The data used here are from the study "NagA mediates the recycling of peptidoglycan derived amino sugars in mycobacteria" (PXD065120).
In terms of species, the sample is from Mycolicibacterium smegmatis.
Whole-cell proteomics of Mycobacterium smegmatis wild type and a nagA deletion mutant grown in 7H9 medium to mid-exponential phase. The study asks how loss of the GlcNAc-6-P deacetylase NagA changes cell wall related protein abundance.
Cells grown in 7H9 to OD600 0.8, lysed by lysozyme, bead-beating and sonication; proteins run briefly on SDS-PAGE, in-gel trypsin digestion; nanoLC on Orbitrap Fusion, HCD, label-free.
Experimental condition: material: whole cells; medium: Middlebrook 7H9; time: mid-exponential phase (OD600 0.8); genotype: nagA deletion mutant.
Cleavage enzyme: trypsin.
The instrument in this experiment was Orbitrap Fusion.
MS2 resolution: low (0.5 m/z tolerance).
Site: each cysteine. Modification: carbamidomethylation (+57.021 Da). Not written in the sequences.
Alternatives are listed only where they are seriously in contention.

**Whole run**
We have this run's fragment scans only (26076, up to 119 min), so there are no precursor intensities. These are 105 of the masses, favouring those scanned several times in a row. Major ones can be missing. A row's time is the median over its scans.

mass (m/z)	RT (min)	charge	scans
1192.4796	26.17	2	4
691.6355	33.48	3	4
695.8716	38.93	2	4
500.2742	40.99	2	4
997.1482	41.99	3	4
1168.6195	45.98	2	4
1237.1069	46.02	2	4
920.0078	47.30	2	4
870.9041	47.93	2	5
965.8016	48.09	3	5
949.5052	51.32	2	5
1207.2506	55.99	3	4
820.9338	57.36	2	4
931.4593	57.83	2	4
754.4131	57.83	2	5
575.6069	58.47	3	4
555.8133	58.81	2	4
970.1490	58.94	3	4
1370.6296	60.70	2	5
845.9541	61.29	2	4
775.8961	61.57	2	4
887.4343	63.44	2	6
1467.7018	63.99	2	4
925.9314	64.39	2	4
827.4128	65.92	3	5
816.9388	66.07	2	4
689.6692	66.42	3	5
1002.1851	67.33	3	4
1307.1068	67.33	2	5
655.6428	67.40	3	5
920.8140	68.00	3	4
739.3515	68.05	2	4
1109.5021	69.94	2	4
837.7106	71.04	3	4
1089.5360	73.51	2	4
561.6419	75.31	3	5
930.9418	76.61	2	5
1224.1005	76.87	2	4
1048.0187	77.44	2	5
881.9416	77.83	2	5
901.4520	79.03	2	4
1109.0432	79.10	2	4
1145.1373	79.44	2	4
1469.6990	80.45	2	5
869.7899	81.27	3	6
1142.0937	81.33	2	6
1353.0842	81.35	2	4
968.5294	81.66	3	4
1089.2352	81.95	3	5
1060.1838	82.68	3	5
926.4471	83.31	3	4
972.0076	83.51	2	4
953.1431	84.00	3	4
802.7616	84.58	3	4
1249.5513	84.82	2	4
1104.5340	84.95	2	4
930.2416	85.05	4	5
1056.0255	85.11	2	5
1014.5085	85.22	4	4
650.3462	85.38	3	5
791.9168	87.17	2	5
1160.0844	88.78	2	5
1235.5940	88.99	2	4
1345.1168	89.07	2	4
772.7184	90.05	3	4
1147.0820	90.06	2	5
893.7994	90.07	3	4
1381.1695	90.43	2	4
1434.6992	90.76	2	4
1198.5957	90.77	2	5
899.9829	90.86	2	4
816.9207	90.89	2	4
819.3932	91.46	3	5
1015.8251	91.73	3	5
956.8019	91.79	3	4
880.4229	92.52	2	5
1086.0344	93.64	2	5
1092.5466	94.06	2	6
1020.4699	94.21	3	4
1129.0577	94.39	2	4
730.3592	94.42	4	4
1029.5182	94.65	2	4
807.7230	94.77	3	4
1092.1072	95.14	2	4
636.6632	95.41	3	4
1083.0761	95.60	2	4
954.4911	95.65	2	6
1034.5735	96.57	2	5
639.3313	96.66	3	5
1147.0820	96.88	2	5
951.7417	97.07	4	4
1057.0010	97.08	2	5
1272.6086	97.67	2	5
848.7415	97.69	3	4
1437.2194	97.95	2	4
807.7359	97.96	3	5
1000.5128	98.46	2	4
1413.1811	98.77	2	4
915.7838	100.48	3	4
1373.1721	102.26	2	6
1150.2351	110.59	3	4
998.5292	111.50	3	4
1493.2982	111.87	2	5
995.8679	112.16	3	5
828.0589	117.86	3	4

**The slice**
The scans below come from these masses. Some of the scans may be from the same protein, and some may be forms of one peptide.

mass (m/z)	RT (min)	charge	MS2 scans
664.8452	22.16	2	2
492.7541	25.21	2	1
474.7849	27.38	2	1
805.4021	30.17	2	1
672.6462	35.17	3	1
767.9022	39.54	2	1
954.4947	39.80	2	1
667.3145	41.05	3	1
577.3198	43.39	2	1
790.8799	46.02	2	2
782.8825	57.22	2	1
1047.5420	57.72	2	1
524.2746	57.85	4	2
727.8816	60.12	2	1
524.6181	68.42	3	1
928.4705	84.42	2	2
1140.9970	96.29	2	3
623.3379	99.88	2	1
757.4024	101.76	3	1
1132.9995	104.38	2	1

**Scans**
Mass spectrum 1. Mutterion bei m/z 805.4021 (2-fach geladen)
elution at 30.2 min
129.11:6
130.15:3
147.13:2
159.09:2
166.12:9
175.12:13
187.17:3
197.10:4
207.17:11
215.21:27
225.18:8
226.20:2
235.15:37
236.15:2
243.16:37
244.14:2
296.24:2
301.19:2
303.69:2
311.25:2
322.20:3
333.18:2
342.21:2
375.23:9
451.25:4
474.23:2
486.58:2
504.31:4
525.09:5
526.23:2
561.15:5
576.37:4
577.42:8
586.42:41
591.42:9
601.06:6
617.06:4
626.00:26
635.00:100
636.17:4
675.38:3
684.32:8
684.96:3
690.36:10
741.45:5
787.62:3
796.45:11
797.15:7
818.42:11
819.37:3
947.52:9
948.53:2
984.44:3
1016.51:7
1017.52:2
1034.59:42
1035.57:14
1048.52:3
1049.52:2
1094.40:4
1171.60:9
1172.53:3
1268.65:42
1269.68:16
Peak identities: 159.09 = imm. W | 175.12 = y1 | 215.21 = a2 | 225.18 = b2-H2O | 243.16 = b2 | 342.21 = b3 | 375.23 = y3 | 504.31 = y4 | 576.37 = b5 | 577.42 = y9-H2O 2+ | 586.42 = y9 2+ | 626.00 = y10-H2O 2+ | 635.00 = y10 2+ | 675.38 = y11-H2O 2+ | 684.32 = y11 2+ | 690.36 = y5 | 796.45 = precursor-H2O 2+ | 818.42 = y6 | 819.37 = y6 M+1 | 947.52 = y7 | 948.53 = y7 M+1 | 1016.51 = y8-H2O | 1034.59 = y8 | 1035.57 = y8 M+1 | 1171.60 = y9 | 1172.53 = y9 M+1 | 1268.65 = y10 | 1269.68 = y10 M+1
Best hit: ELVPHSEKWEAER
P(correct): 0.99

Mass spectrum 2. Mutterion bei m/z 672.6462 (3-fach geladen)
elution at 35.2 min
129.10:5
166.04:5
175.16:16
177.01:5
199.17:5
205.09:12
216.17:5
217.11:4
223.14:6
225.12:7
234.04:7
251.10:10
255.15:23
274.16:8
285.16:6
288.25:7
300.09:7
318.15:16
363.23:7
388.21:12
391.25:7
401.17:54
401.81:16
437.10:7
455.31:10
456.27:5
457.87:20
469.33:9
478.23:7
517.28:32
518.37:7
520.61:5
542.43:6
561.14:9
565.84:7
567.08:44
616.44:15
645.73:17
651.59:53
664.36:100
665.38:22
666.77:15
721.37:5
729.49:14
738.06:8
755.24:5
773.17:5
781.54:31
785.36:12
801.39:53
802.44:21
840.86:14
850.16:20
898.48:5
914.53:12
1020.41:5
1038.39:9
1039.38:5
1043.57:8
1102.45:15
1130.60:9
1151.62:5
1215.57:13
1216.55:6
Peak identities: 175.16 = y1 | 177.01 = a2 | 205.09 = b2 | 274.16 = y2 | 300.09 = b3-H2O | 318.15 = b3 | 388.21 = y3 | 401.17 = y6 2+ | 455.31 = b4 | 457.87 = y7 2+ | 478.23 = b9-H2O 2+ | 517.28 = y4 | 518.37 = y4 M+1 | 565.84 = y9 2+ | 567.08 = y14 3+ | 616.44 = y10 2+ | 664.36 = y5 | 665.38 = y5 M+1 | 666.77 = precursor-H2O 3+ | 738.06 = y12 2+ | 781.54 = y13 2+ | 785.36 = b7 | 801.39 = y6 | 802.44 = y6 M+1 | 840.86 = y14-H2O 2+ | 850.16 = y14 2+ | 914.53 = y7 | 1043.57 = y8 | 1102.45 = b10 | 1130.60 = y9 | 1215.57 = b11 | 1216.55 = b11 M+1
Best hit: M(ox)GLHSQDTSELHFENVR
P(correct): 0.99

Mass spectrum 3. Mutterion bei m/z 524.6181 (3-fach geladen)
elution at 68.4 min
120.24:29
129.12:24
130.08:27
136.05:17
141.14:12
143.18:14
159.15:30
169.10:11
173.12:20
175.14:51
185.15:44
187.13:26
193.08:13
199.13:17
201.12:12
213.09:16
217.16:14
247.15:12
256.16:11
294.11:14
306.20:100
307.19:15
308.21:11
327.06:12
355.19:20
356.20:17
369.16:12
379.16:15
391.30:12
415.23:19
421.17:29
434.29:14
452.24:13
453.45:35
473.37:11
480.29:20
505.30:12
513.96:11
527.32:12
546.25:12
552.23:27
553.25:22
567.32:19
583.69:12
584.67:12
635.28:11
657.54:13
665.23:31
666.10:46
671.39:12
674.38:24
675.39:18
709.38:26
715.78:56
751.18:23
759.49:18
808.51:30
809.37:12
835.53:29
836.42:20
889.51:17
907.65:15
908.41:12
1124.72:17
Peak identities: 143.18 = b2 | 175.14 = y1 | 306.20 = y2 | 355.19 = b7 2+ | 421.17 = y3 | 480.29 = b5-NH3 | 552.23 = y4 | 567.32 = b11-H2O 2+ | 665.23 = y5 | 666.10 = y11 2+ | 709.38 = b7 | 715.78 = y12 2+ | 751.18 = y13 2+ | 808.51 = b8 | 809.37 = b8 M+1 | 889.51 = b9-H2O | 907.65 = b9
Best hit: AAVVRPDVVLMDMR
P(correct): 0.99

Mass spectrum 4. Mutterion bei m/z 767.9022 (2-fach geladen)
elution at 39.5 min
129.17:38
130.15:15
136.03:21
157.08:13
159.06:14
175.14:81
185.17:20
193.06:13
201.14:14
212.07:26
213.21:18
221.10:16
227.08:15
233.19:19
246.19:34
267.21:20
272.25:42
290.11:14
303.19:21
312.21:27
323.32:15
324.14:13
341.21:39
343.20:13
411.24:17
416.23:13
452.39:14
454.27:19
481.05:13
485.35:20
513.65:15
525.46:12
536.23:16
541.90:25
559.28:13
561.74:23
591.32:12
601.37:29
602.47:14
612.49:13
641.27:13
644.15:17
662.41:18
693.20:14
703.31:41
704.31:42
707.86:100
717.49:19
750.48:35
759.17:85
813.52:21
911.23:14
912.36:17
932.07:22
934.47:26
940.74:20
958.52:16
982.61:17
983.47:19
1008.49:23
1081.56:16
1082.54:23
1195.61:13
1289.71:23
Peak identities: 157.08 = y1-H2O | 175.14 = y1 | 246.19 = y2 | 267.21 = b2 | 541.90 = y9 2+ | 591.32 = b5-H2O | 601.37 = y5 | 602.47 = y5 M+1 | 703.31 = y12 2+ | 704.31 = b6-H2O | 759.17 = precursor-H2O 2+ | 813.52 = y7 | 934.47 = b8 | 1082.54 = y9 | 1289.71 = b11
Best hit: EHADRIPDIIEAR
P(correct): 0.90
Other contenders: NPEIVATAHAQLDR - 0.05

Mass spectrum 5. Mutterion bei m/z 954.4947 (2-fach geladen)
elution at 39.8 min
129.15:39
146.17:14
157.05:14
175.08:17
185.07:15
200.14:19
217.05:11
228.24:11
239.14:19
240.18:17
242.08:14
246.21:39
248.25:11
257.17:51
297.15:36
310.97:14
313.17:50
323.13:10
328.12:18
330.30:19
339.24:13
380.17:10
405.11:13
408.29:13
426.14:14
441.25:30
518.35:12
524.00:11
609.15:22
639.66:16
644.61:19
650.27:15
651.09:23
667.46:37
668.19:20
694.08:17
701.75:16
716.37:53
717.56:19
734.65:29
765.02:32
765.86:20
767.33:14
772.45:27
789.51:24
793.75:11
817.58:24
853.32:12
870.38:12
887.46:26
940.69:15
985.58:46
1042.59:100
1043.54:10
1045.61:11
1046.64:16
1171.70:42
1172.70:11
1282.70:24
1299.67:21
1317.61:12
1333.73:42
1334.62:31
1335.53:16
Peak identities: 157.05 = y1-H2O or a2 | 175.08 = y1 | 185.07 = b2 | 313.17 = b3 | 405.11 = y3 | 441.25 = b4 | 518.35 = y4 | 650.27 = y12 2+ | 716.37 = y6 | 717.56 = y6 M+1 | 734.65 = y14 2+ | 817.58 = y7 | 985.58 = y9 | 1042.59 = y10 | 1043.54 = y10 M+1 | 1171.70 = y11 | 1172.70 = y11 M+1 | 1299.67 = y12
Best hit: IAQQPAQEGPATPTLTER
P(correct): 0.99

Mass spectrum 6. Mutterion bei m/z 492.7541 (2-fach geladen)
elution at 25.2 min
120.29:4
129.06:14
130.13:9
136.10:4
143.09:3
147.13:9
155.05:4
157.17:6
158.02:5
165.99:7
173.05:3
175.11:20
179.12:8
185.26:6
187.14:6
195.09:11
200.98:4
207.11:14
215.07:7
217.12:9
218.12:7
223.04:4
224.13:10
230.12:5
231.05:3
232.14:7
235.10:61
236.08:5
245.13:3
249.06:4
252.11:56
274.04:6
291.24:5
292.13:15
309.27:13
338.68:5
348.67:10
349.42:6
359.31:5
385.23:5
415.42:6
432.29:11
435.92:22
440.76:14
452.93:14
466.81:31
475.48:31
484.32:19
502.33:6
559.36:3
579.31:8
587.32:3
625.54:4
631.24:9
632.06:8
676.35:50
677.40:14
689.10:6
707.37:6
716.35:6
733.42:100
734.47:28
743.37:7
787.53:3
Peak identities: 157.17 = y1-H2O | 175.11 = y1 | 217.12 = y4 2+ | 224.13 = a2 | 232.14 = y2 | 235.10 = b2-NH3 | 252.11 = b2 | 292.13 = b3-NH3 | 309.27 = b3 | 338.68 = y6 2+ | 432.29 = y4 | 435.92 = y8 2+ | 579.31 = y5 | 676.35 = y6 | 677.40 = y6 M+1 | 716.35 = y7-NH3 | 733.42 = y7 | 734.47 = y7 M+1
Best hit: NHGPFTVGR
P(correct): 0.99

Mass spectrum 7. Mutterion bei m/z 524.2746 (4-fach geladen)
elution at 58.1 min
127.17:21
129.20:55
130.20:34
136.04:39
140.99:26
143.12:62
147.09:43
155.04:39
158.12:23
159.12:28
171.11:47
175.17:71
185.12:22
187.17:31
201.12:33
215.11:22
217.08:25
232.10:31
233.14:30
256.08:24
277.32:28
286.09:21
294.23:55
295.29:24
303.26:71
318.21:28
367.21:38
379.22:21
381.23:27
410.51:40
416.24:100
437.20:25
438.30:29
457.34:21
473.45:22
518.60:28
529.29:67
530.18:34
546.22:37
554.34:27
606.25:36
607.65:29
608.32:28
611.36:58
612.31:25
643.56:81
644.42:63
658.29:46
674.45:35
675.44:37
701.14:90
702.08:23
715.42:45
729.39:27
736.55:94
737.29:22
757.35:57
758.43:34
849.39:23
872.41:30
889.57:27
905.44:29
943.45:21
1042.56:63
Peak identities: 127.17 = b2-H2O | 129.20 = y1-H2O | 136.04 = imm. Y | 147.09 = y1 | 294.23 = y2 | 381.23 = b4 | 438.30 = b5 | 457.34 = y3 | 554.34 = y4 | 606.25 = b7 | 611.36 = y5 | 612.31 = y5 M+1 | 643.56 = b13 2+
Best hit: SGVHGPALSLHNDVVGPYFK
P(correct): 0.99

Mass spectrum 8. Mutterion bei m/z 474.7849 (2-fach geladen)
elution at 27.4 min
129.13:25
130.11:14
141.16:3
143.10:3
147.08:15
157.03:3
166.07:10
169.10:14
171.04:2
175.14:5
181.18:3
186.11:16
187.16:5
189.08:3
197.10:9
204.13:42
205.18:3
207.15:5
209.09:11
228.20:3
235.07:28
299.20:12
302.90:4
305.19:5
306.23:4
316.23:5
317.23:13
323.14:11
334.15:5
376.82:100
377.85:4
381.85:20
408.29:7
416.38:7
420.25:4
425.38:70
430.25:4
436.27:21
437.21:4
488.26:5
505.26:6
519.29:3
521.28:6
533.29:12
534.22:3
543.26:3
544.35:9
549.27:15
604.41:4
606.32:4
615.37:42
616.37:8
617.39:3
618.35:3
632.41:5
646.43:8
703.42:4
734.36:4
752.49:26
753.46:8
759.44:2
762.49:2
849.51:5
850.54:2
Peak identities: 129.13 = y1-H2O | 147.08 = y1 | 169.10 = a2 | 186.11 = y2-H2O | 197.10 = b2 | 204.13 = y2 | 299.20 = y3-H2O | 316.23 = b3-H2O | 317.23 = y3 | 334.15 = b3 | 376.82 = y7 2+ | 425.38 = y8 2+ | 430.25 = y4 | 519.29 = b5 | 544.35 = y5 | 615.37 = y6 | 616.37 = y6 M+1 | 632.41 = b6 | 752.49 = y7 | 753.46 = y7 M+1 | 849.51 = y8 | 850.54 = y8 M+1
Best hit: VPHANLLGK
P(correct): 0.99

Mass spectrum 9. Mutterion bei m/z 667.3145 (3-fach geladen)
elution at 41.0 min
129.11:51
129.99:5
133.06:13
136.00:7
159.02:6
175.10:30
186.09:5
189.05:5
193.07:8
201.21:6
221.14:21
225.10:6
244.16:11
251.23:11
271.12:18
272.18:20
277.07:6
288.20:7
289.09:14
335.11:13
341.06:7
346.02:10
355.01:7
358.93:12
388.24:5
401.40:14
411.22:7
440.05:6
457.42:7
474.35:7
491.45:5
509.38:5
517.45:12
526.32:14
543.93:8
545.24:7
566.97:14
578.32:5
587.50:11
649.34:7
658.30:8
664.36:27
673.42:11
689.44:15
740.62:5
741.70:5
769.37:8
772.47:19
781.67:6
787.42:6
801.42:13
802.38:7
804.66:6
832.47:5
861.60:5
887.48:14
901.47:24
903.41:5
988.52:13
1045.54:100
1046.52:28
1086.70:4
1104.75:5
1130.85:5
Against scan 2, the neutral mass is about 16.00 Da lighter. The peaks in common include that scan's y1, y3, y5, y6, y6 2+, y13 2+ and y14 3+. Shifted by that mass: that scan's b2 to 189.05, b7 to 769.37.
Peak identities: 175.10 = y1 | 189.05 = b2 | 388.24 = y3 | 401.40 = y6 2+ | 526.32 = b5 | 543.93 = b10 2+ | 566.97 = y14 3+ | 664.36 = y5 | 769.37 = b7 | 772.47 = y13-H2O 2+ | 781.67 = y13 2+ | 801.42 = y6 | 802.38 = y6 M+1
Best hit: MGLHSQDTSELHFENVR
P(correct): 0.98

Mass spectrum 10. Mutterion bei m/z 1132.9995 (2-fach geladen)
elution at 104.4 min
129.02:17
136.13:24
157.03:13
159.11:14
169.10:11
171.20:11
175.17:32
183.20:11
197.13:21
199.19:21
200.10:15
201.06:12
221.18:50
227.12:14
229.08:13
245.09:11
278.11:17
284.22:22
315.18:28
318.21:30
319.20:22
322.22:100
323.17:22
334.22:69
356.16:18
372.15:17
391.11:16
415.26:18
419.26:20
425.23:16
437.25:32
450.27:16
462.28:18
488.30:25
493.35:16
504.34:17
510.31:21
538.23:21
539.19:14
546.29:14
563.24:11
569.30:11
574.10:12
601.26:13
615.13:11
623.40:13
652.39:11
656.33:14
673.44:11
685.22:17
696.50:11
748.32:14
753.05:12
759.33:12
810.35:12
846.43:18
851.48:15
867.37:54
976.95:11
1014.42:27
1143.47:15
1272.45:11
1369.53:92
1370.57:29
Peak identities: 175.17 = y1 | 221.18 = b2 | 322.22 = y2 | 334.22 = b3 | 419.26 = a4 or y3-H2O | 437.25 = y3 | 504.34 = b5 | 623.40 = a6 | 685.22 = y13 2+ | 748.32 = b7-NH3 | 810.35 = y8 | 867.37 = y9 | 1014.42 = y10 | 1143.47 = y11 | 1272.45 = y12 | 1369.53 = y13 | 1370.57 = y13 M+1
Best hit: YGLIGFNMPEEFGGGGSDDFR
P(correct): 0.99

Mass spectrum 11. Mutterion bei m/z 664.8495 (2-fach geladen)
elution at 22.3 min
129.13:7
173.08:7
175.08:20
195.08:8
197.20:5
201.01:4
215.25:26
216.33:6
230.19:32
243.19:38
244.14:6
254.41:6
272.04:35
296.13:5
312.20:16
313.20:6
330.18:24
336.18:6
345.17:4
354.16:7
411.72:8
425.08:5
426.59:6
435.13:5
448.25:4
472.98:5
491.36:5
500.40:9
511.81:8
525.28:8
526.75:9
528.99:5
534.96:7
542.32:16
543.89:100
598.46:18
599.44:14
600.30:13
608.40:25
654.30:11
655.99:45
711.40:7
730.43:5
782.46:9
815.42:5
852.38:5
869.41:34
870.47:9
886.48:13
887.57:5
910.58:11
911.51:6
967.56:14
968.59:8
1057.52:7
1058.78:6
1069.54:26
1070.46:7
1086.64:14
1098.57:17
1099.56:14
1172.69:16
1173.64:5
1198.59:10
Peak identities: 175.08 = y1 | 215.25 = a2 | 243.19 = b2 | 272.04 = y2 | 312.20 = b3-H2O | 330.18 = b3 | 336.18 = y5 2+ | 500.40 = y8 2+ | 525.28 = y4-NH3 | 542.32 = y4 | 543.89 = y9 2+ | 608.40 = y10 2+ | 654.30 = y5-NH3 | 655.99 = precursor-H2O 2+ | 782.46 = y6-NH3 | 869.41 = y7-NH3 | 870.47 = y7-NH3 M+1 | 886.48 = y7 | 887.57 = y7 M+1 | 1057.52 = b9 | 1069.54 = y9-NH3 | 1070.46 = y9-NH3 M+1 | 1086.64 = y9 | 1198.59 = y10-NH3
Best hit: IESLSQENRPR
P(correct): 0.99

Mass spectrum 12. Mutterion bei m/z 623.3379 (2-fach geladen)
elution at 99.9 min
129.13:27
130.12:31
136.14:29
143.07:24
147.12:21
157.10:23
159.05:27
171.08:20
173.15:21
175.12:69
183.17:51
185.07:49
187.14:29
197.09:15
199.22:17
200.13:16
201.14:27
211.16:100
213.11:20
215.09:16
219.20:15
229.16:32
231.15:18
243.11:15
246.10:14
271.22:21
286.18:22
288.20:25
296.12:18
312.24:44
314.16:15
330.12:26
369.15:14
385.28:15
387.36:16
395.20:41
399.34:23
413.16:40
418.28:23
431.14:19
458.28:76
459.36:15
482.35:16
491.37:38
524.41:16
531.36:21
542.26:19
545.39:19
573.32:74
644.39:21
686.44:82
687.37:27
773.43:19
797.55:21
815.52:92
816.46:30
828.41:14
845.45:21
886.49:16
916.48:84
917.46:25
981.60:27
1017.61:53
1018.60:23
Peak identities: 130.12 = b1 | 157.10 = y1-H2O | 175.12 = y1 | 201.14 = a2 | 211.16 = b2-H2O | 229.16 = b2 | 271.22 = y2-NH3 | 288.20 = y2 | 312.24 = b3-H2O | 330.12 = b3 | 387.36 = y3 | 413.16 = b4-H2O | 431.14 = b4 | 458.28 = y4 | 459.36 = y4 M+1 | 542.26 = b5-H2O | 573.32 = y5 | 686.44 = y6 | 687.37 = y6 M+1 | 815.52 = y7 | 816.46 = y7 M+1 | 916.48 = y8 | 917.46 = y8 M+1 | 1017.61 = y9 | 1018.60 = y9 M+1
Best hit: (ac)-SVTTEIDAVIR
P(correct): 0.99

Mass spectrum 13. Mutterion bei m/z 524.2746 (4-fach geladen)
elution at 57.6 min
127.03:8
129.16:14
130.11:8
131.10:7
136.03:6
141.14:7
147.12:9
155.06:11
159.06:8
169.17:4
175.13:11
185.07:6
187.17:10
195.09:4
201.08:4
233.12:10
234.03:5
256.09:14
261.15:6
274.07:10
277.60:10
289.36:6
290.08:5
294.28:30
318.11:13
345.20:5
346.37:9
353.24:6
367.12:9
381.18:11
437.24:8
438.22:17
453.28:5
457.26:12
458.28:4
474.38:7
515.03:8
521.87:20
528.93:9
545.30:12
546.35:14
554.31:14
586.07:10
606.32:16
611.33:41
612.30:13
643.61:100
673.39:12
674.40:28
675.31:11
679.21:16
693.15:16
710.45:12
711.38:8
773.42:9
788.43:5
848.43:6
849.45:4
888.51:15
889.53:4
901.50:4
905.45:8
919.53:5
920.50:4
Same precursor as scan 7. The peaks in common include scan 7's b5, b7, b13 2+, y1, y2, y3, y4 and y5.
Peak identities: 127.03 = b2-H2O | 129.16 = y1-H2O | 136.03 = imm. Y | 147.12 = y1 | 294.28 = y2 | 381.18 = b4 | 438.22 = b5 | 457.26 = y3 | 458.28 = y3 M+1 | 528.93 = b11 2+ | 554.31 = y4 | 586.07 = b12 2+ | 606.32 = b7 | 611.33 = y5 | 612.30 = y5 M+1 | 643.61 = b13 2+ | 693.15 = b14 2+ | 710.45 = y6 | 788.43 = b9-H2O | 848.43 = y16-H2O 2+ | 919.53 = b10
Best hit: SGVHGPALSLHNDVVGPYFK
P(correct): 0.99

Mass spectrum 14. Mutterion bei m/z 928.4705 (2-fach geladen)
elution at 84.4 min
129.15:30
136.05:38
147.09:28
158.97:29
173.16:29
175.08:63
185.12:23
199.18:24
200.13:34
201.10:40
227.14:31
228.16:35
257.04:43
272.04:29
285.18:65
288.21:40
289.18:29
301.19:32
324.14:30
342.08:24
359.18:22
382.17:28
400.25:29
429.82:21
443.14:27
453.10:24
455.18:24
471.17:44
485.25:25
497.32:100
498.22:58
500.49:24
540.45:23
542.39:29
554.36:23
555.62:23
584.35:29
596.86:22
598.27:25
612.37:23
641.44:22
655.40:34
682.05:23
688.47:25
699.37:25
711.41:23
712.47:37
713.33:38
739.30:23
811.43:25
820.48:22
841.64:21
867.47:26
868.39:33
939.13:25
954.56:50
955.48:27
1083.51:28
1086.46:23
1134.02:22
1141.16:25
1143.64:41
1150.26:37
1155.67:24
Peak identities: 158.97 = imm. W | 175.08 = y1 | 257.04 = a2 | 285.18 = b2 | 288.21 = y2 | 443.14 = a3 | 471.17 = b3 | 584.35 = b4 | 688.47 = y6 | 713.33 = b5 | 841.64 = b15 2+ | 867.47 = b7 | 1086.46 = y10 | 1143.64 = y11
Best hit: HFWLEGPDGEVISTLR
P(correct): 0.99

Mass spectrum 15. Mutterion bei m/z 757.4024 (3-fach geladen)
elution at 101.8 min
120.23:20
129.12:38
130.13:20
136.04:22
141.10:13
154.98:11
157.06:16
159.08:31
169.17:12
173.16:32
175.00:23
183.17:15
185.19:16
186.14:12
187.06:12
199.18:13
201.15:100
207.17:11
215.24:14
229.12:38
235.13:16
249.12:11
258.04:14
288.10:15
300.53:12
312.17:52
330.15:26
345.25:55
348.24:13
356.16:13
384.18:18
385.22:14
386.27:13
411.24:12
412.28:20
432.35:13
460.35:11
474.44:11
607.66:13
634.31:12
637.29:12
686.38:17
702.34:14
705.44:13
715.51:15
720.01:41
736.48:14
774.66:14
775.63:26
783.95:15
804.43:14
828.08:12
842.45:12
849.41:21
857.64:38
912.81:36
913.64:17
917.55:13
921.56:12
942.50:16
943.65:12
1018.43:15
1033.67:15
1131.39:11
Peak identities: 136.04 = imm. Y | 157.06 = y1-H2O | 173.16 = y3 2+ | 175.00 = y1 | 201.15 = a2 | 229.12 = b2 | 288.10 = y2 | 312.17 = b3-H2O | 330.15 = b3 | 345.25 = y3 | 411.24 = b4-H2O | 460.35 = y4 | 634.31 = y11 2+ | 686.38 = y6 | 702.34 = b14-H2O 2+ | 720.01 = y14 2+ | 783.95 = y15 2+ or b15-H2O 2+ | 804.43 = a7 | 849.41 = y7 | 857.64 = y16 2+ | 921.56 = y17 2+ | 1033.67 = y9
Best hit: DITVQFQGGGPHALYLLDGLR
P(correct): 0.99

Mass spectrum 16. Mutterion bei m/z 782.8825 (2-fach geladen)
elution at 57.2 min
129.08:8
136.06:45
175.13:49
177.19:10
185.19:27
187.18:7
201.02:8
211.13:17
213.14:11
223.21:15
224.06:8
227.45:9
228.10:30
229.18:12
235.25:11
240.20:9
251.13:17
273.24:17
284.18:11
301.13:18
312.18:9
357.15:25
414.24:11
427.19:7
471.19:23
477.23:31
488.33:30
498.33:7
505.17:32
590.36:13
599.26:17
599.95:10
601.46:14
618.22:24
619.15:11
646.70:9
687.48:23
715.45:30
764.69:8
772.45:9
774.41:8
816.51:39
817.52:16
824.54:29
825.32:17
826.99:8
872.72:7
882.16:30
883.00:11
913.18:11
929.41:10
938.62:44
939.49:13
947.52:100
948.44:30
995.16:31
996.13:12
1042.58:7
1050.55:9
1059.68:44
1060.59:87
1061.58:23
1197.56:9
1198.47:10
Peak identities: 136.06 = imm. Y | 175.13 = y1 | 177.19 = a2 | 187.18 = b2-H2O | 477.23 = a4 | 488.33 = y4 | 505.17 = b4 | 590.36 = a5 | 599.26 = y10 2+ | 601.46 = y5 | 618.22 = b5 | 619.15 = b5 M+1 | 715.45 = y6 | 816.51 = y7 | 817.52 = y7 M+1 | 947.52 = y8 | 948.44 = y8 M+1 | 1042.58 = y9-H2O | 1060.59 = y9 | 1061.58 = y9 M+1 | 1197.56 = y10
Best hit: GFYHLMTNLPSER
P(correct): 0.99

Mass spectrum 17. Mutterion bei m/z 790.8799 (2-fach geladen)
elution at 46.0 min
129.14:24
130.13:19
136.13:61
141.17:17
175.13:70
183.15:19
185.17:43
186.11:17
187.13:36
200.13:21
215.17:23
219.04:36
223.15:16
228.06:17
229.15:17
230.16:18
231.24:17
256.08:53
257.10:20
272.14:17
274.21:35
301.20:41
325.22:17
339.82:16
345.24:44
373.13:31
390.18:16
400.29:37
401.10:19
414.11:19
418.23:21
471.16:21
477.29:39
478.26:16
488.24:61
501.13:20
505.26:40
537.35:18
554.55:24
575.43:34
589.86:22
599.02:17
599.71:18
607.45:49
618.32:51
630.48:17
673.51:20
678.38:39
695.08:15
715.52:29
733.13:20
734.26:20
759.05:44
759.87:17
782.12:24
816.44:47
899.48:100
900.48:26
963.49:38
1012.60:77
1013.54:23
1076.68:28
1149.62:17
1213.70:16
Compared with scan 16, this peptide measures about 15.99 Da heavier. Shared peaks include that scan's b4, b5, y1, y4, y6 and y7. Moved by the same mass, divided by the ion's charge: that scan's y8 to 963.49, y9 to 1076.68, y10 to 1213.70, y10 2+ to 607.45.
Peak identities: 136.13 = imm. Y | 175.13 = y1 | 187.13 = b2-H2O | 471.16 = y4-NH3 | 477.29 = a4 | 488.24 = y4 | 505.26 = b4 | 607.45 = y10 2+ | 618.32 = b5 | 715.52 = y6 | 782.12 = precursor-H2O 2+ | 816.44 = y7 | 963.49 = y8 | 1076.68 = y9 | 1213.70 = y10
Best hit: GFYHLM(ox)TNLPSER
P(correct): 0.99

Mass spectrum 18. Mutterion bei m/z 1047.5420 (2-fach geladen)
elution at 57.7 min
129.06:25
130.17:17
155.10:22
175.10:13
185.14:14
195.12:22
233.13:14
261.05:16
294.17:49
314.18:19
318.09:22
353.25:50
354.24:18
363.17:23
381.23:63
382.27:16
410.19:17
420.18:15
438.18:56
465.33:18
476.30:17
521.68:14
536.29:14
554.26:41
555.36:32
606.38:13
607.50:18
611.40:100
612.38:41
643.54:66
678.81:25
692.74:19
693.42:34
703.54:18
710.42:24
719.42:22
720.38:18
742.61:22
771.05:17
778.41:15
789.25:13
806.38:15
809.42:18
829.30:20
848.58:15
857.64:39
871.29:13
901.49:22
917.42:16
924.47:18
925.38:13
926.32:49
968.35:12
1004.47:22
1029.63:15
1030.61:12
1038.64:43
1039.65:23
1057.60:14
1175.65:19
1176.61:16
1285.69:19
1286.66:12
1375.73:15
Same neutral mass as scan 7, in a different charge state and at about the same time. Recurring here: that scan's b4, b5, b7, b13 2+, y2, y4 and y5.
Peak identities: 129.06 = y1-H2O | 294.17 = y2 | 353.25 = a4 | 363.17 = b4-H2O | 381.23 = b4 | 382.27 = b4 M+1 | 410.19 = a5 | 420.18 = b5-H2O | 438.18 = b5 | 536.29 = y4-H2O | 554.26 = y4 | 606.38 = b7 | 611.40 = y5 | 612.38 = y5 M+1 | 643.54 = b13 2+ | 710.42 = y6 | 719.42 = b8 | 742.61 = b15 2+ | 771.05 = b16 2+ | 778.41 = a9 | 806.38 = b9 | 809.42 = y7 | 857.64 = y16 2+ | 901.49 = b10-H2O | 924.47 = y8 | 925.38 = y8 M+1 | 926.32 = y17 2+ | 1175.65 = y10 | 1176.61 = y10 M+1 | 1285.69 = b13 | 1286.66 = b13 M+1 | 1375.73 = y12
Best hit: SGVHGPALSLHNDVVGPYFK
P(correct): 0.99

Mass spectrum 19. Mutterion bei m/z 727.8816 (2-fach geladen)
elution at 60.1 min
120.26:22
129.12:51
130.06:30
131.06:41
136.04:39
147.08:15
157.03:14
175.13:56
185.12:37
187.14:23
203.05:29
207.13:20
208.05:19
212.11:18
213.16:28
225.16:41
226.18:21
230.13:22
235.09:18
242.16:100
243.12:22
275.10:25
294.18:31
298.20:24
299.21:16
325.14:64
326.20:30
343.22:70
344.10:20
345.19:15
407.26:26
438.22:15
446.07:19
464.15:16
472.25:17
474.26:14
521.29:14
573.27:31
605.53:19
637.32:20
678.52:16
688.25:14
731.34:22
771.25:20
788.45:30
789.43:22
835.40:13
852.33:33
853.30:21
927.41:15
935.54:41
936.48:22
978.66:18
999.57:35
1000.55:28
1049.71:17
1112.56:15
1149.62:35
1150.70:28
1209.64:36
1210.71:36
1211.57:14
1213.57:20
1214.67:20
Peak identities: 129.12 = y1-H2O | 147.08 = y1 | 225.16 = b2-NH3 | 242.16 = b2 | 294.18 = y2 | 325.14 = b3-H2O | 343.22 = b3 | 407.26 = y3 | 438.22 = b4-H2O | 637.32 = y5 | 835.40 = y8-NH3 | 852.33 = y8 | 853.30 = y8 M+1 | 999.57 = y9 | 1000.55 = y9 M+1 | 1112.56 = y10 | 1213.57 = y11
Best hit: IQTIFGGTTEIM(ox)K
P(correct): 0.99

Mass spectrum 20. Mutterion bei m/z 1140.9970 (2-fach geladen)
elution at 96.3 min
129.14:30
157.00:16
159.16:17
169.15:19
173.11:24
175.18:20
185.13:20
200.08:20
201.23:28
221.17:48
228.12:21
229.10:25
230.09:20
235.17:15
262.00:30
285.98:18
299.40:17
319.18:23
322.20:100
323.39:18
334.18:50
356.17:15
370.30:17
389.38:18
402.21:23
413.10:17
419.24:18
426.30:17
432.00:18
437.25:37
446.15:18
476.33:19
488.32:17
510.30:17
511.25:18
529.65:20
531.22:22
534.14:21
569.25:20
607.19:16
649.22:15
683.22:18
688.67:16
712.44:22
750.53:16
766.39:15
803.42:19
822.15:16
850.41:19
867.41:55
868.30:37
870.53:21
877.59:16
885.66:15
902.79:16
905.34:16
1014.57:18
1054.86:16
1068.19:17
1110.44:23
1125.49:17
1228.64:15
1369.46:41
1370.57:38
Relative to scan 10, this peptide measures about 16.00 Da heavier. The peaks in common include scan 10's b2, b3, y1, y2, y3, y9, y10 and y13.
Peak identities: 175.18 = y1 | 221.17 = b2 | 322.20 = y2 | 334.18 = b3 | 419.24 = y3-H2O or a4 | 437.25 = y3 | 476.33 = a5 | 850.41 = y9-NH3 | 867.41 = y9 | 868.30 = y9 M+1 | 1014.57 = y10 | 1125.49 = y11-H2O | 1369.46 = y13 | 1370.57 = y13 M+1
Best hit: YGLIGFNM(ox)PEEFGGGGSDDFR
P(correct): 0.90

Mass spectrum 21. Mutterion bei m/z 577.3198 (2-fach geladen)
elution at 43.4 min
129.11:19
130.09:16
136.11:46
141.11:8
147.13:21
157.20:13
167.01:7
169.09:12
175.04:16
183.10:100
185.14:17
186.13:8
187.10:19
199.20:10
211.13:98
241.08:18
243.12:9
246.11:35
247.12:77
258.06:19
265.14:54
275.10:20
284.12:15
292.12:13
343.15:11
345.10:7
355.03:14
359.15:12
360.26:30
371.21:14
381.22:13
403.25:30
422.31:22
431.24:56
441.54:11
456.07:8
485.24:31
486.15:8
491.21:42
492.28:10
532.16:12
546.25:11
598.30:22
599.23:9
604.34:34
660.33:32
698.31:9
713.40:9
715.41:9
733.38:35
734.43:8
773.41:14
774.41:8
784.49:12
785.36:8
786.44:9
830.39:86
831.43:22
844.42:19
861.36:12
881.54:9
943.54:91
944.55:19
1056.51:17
Peak identities: 157.20 = y1-H2O | 175.04 = y1 | 183.10 = a2 | 211.13 = b2 | 246.11 = y2 | 381.22 = b4 | 431.24 = y5 | 546.25 = y6 | 660.33 = y7 | 773.41 = y8 | 774.41 = y8 M+1 | 830.39 = y9 | 831.43 = y9 M+1 | 943.54 = y10 | 944.55 = y10 M+1 | 1056.51 = y11
Best hit: PLIGINDGAGAR
P(correct): 0.90

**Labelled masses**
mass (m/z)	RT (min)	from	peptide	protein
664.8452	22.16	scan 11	IESLSQENRPR	GntR-family transcriptional regulator (I7FAK8)
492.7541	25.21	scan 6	NHGPFTVGR	L-ribulose-5-phosphate 4-epimerase (A0QT52)
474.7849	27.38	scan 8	VPHANLLGK	Acyl-[acyl-carrier-protein] dehydrogenase MbtN (I7GDP0)
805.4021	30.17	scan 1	ELVPHSEKWEAER	Acyl-[acyl-carrier-protein] dehydrogenase MbtN (I7GDP0)
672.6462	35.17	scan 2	M(ox)GLHSQDTSELHFENVR	Acyl-[acyl-carrier-protein] dehydrogenase MbtN (I7GDP0)
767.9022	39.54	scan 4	EHADRIPDIIEAR	GntR-family transcriptional regulator (I7FAK8)
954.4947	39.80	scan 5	IAQQPAQEGPATPTLTER	DNA-binding response regulator, LuxR family protein (A0QXB5)
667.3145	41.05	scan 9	MGLHSQDTSELHFENVR	Acyl-[acyl-carrier-protein] dehydrogenase MbtN (I7GDP0)
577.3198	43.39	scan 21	PLIGINDGAGAR	-
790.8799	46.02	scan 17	GFYHLM(ox)TNLPSER	Acyl-[acyl-carrier-protein] dehydrogenase MbtN (I7GDP0)
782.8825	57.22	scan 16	GFYHLMTNLPSER	Acyl-[acyl-carrier-protein] dehydrogenase MbtN (I7GDP0)
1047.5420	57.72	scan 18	SGVHGPALSLHNDVVGPYFK	Acyl-[acyl-carrier-protein] dehydrogenase MbtN (I7GDP0)
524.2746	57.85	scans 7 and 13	SGVHGPALSLHNDVVGPYFK	Acyl-[acyl-carrier-protein] dehydrogenase MbtN (I7GDP0)
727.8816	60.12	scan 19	IQTIFGGTTEIM(ox)K	Acyl-[acyl-carrier-protein] dehydrogenase MbtN (I7GDP0)
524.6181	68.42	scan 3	AAVVRPDVVLMDMR	DNA-binding response regulator, LuxR family protein (A0QXB5)
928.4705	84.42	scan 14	HFWLEGPDGEVISTLR	ElaA protein (A0QVL3)
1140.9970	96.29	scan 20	YGLIGFNM(ox)PEEFGGGGSDDFR	Acyl-[acyl-carrier-protein] dehydrogenase MbtN (I7GDP0)
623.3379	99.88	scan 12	(ac)-SVTTEIDAVIR	L-ribulose-5-phosphate 4-epimerase (A0QT52)
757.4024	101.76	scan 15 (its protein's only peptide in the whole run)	DITVQFQGGGPHALYLLDGLR	Acyl-CoA:diacylglycerol acyltransferase (I7FNG4) (rests on one peptide)
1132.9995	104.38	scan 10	YGLIGFNMPEEFGGGGSDDFR	Acyl-[acyl-carrier-protein] dehydrogenase MbtN (I7GDP0)

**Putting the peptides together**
- Scans 1, 2, 7, 8, 9, 10, 13, 16, 17, 18, 19 and 20: 7 peptides of Acyl-[acyl-carrier-protein] dehydrogenase MbtN (MSMEI_5062, I7GDP0). These scans cover residues 24-36, 49-69, 81-100, 203-228, 232-244 and 359-371 of its 380 residues.
- Scans 3 and 5: 2 peptides of DNA-binding response regulator, LuxR family protein (MSMEG_3240, A0QXB5). These scans cover residues 47-60 and 144-161 of its 219 residues.
- Scans 4 and 11: 2 peptides of GntR-family transcriptional regulator (MSMEI_2120, I7FAK8). These scans cover residues 91-103 and 179-189 of its 230 residues.
- Scans 6 and 12: 2 peptides of L-ribulose-5-phosphate 4-epimerase (MSMEG_1714, A0QT52). These scans cover residues 2-12 and 167-175 of its 231 residues.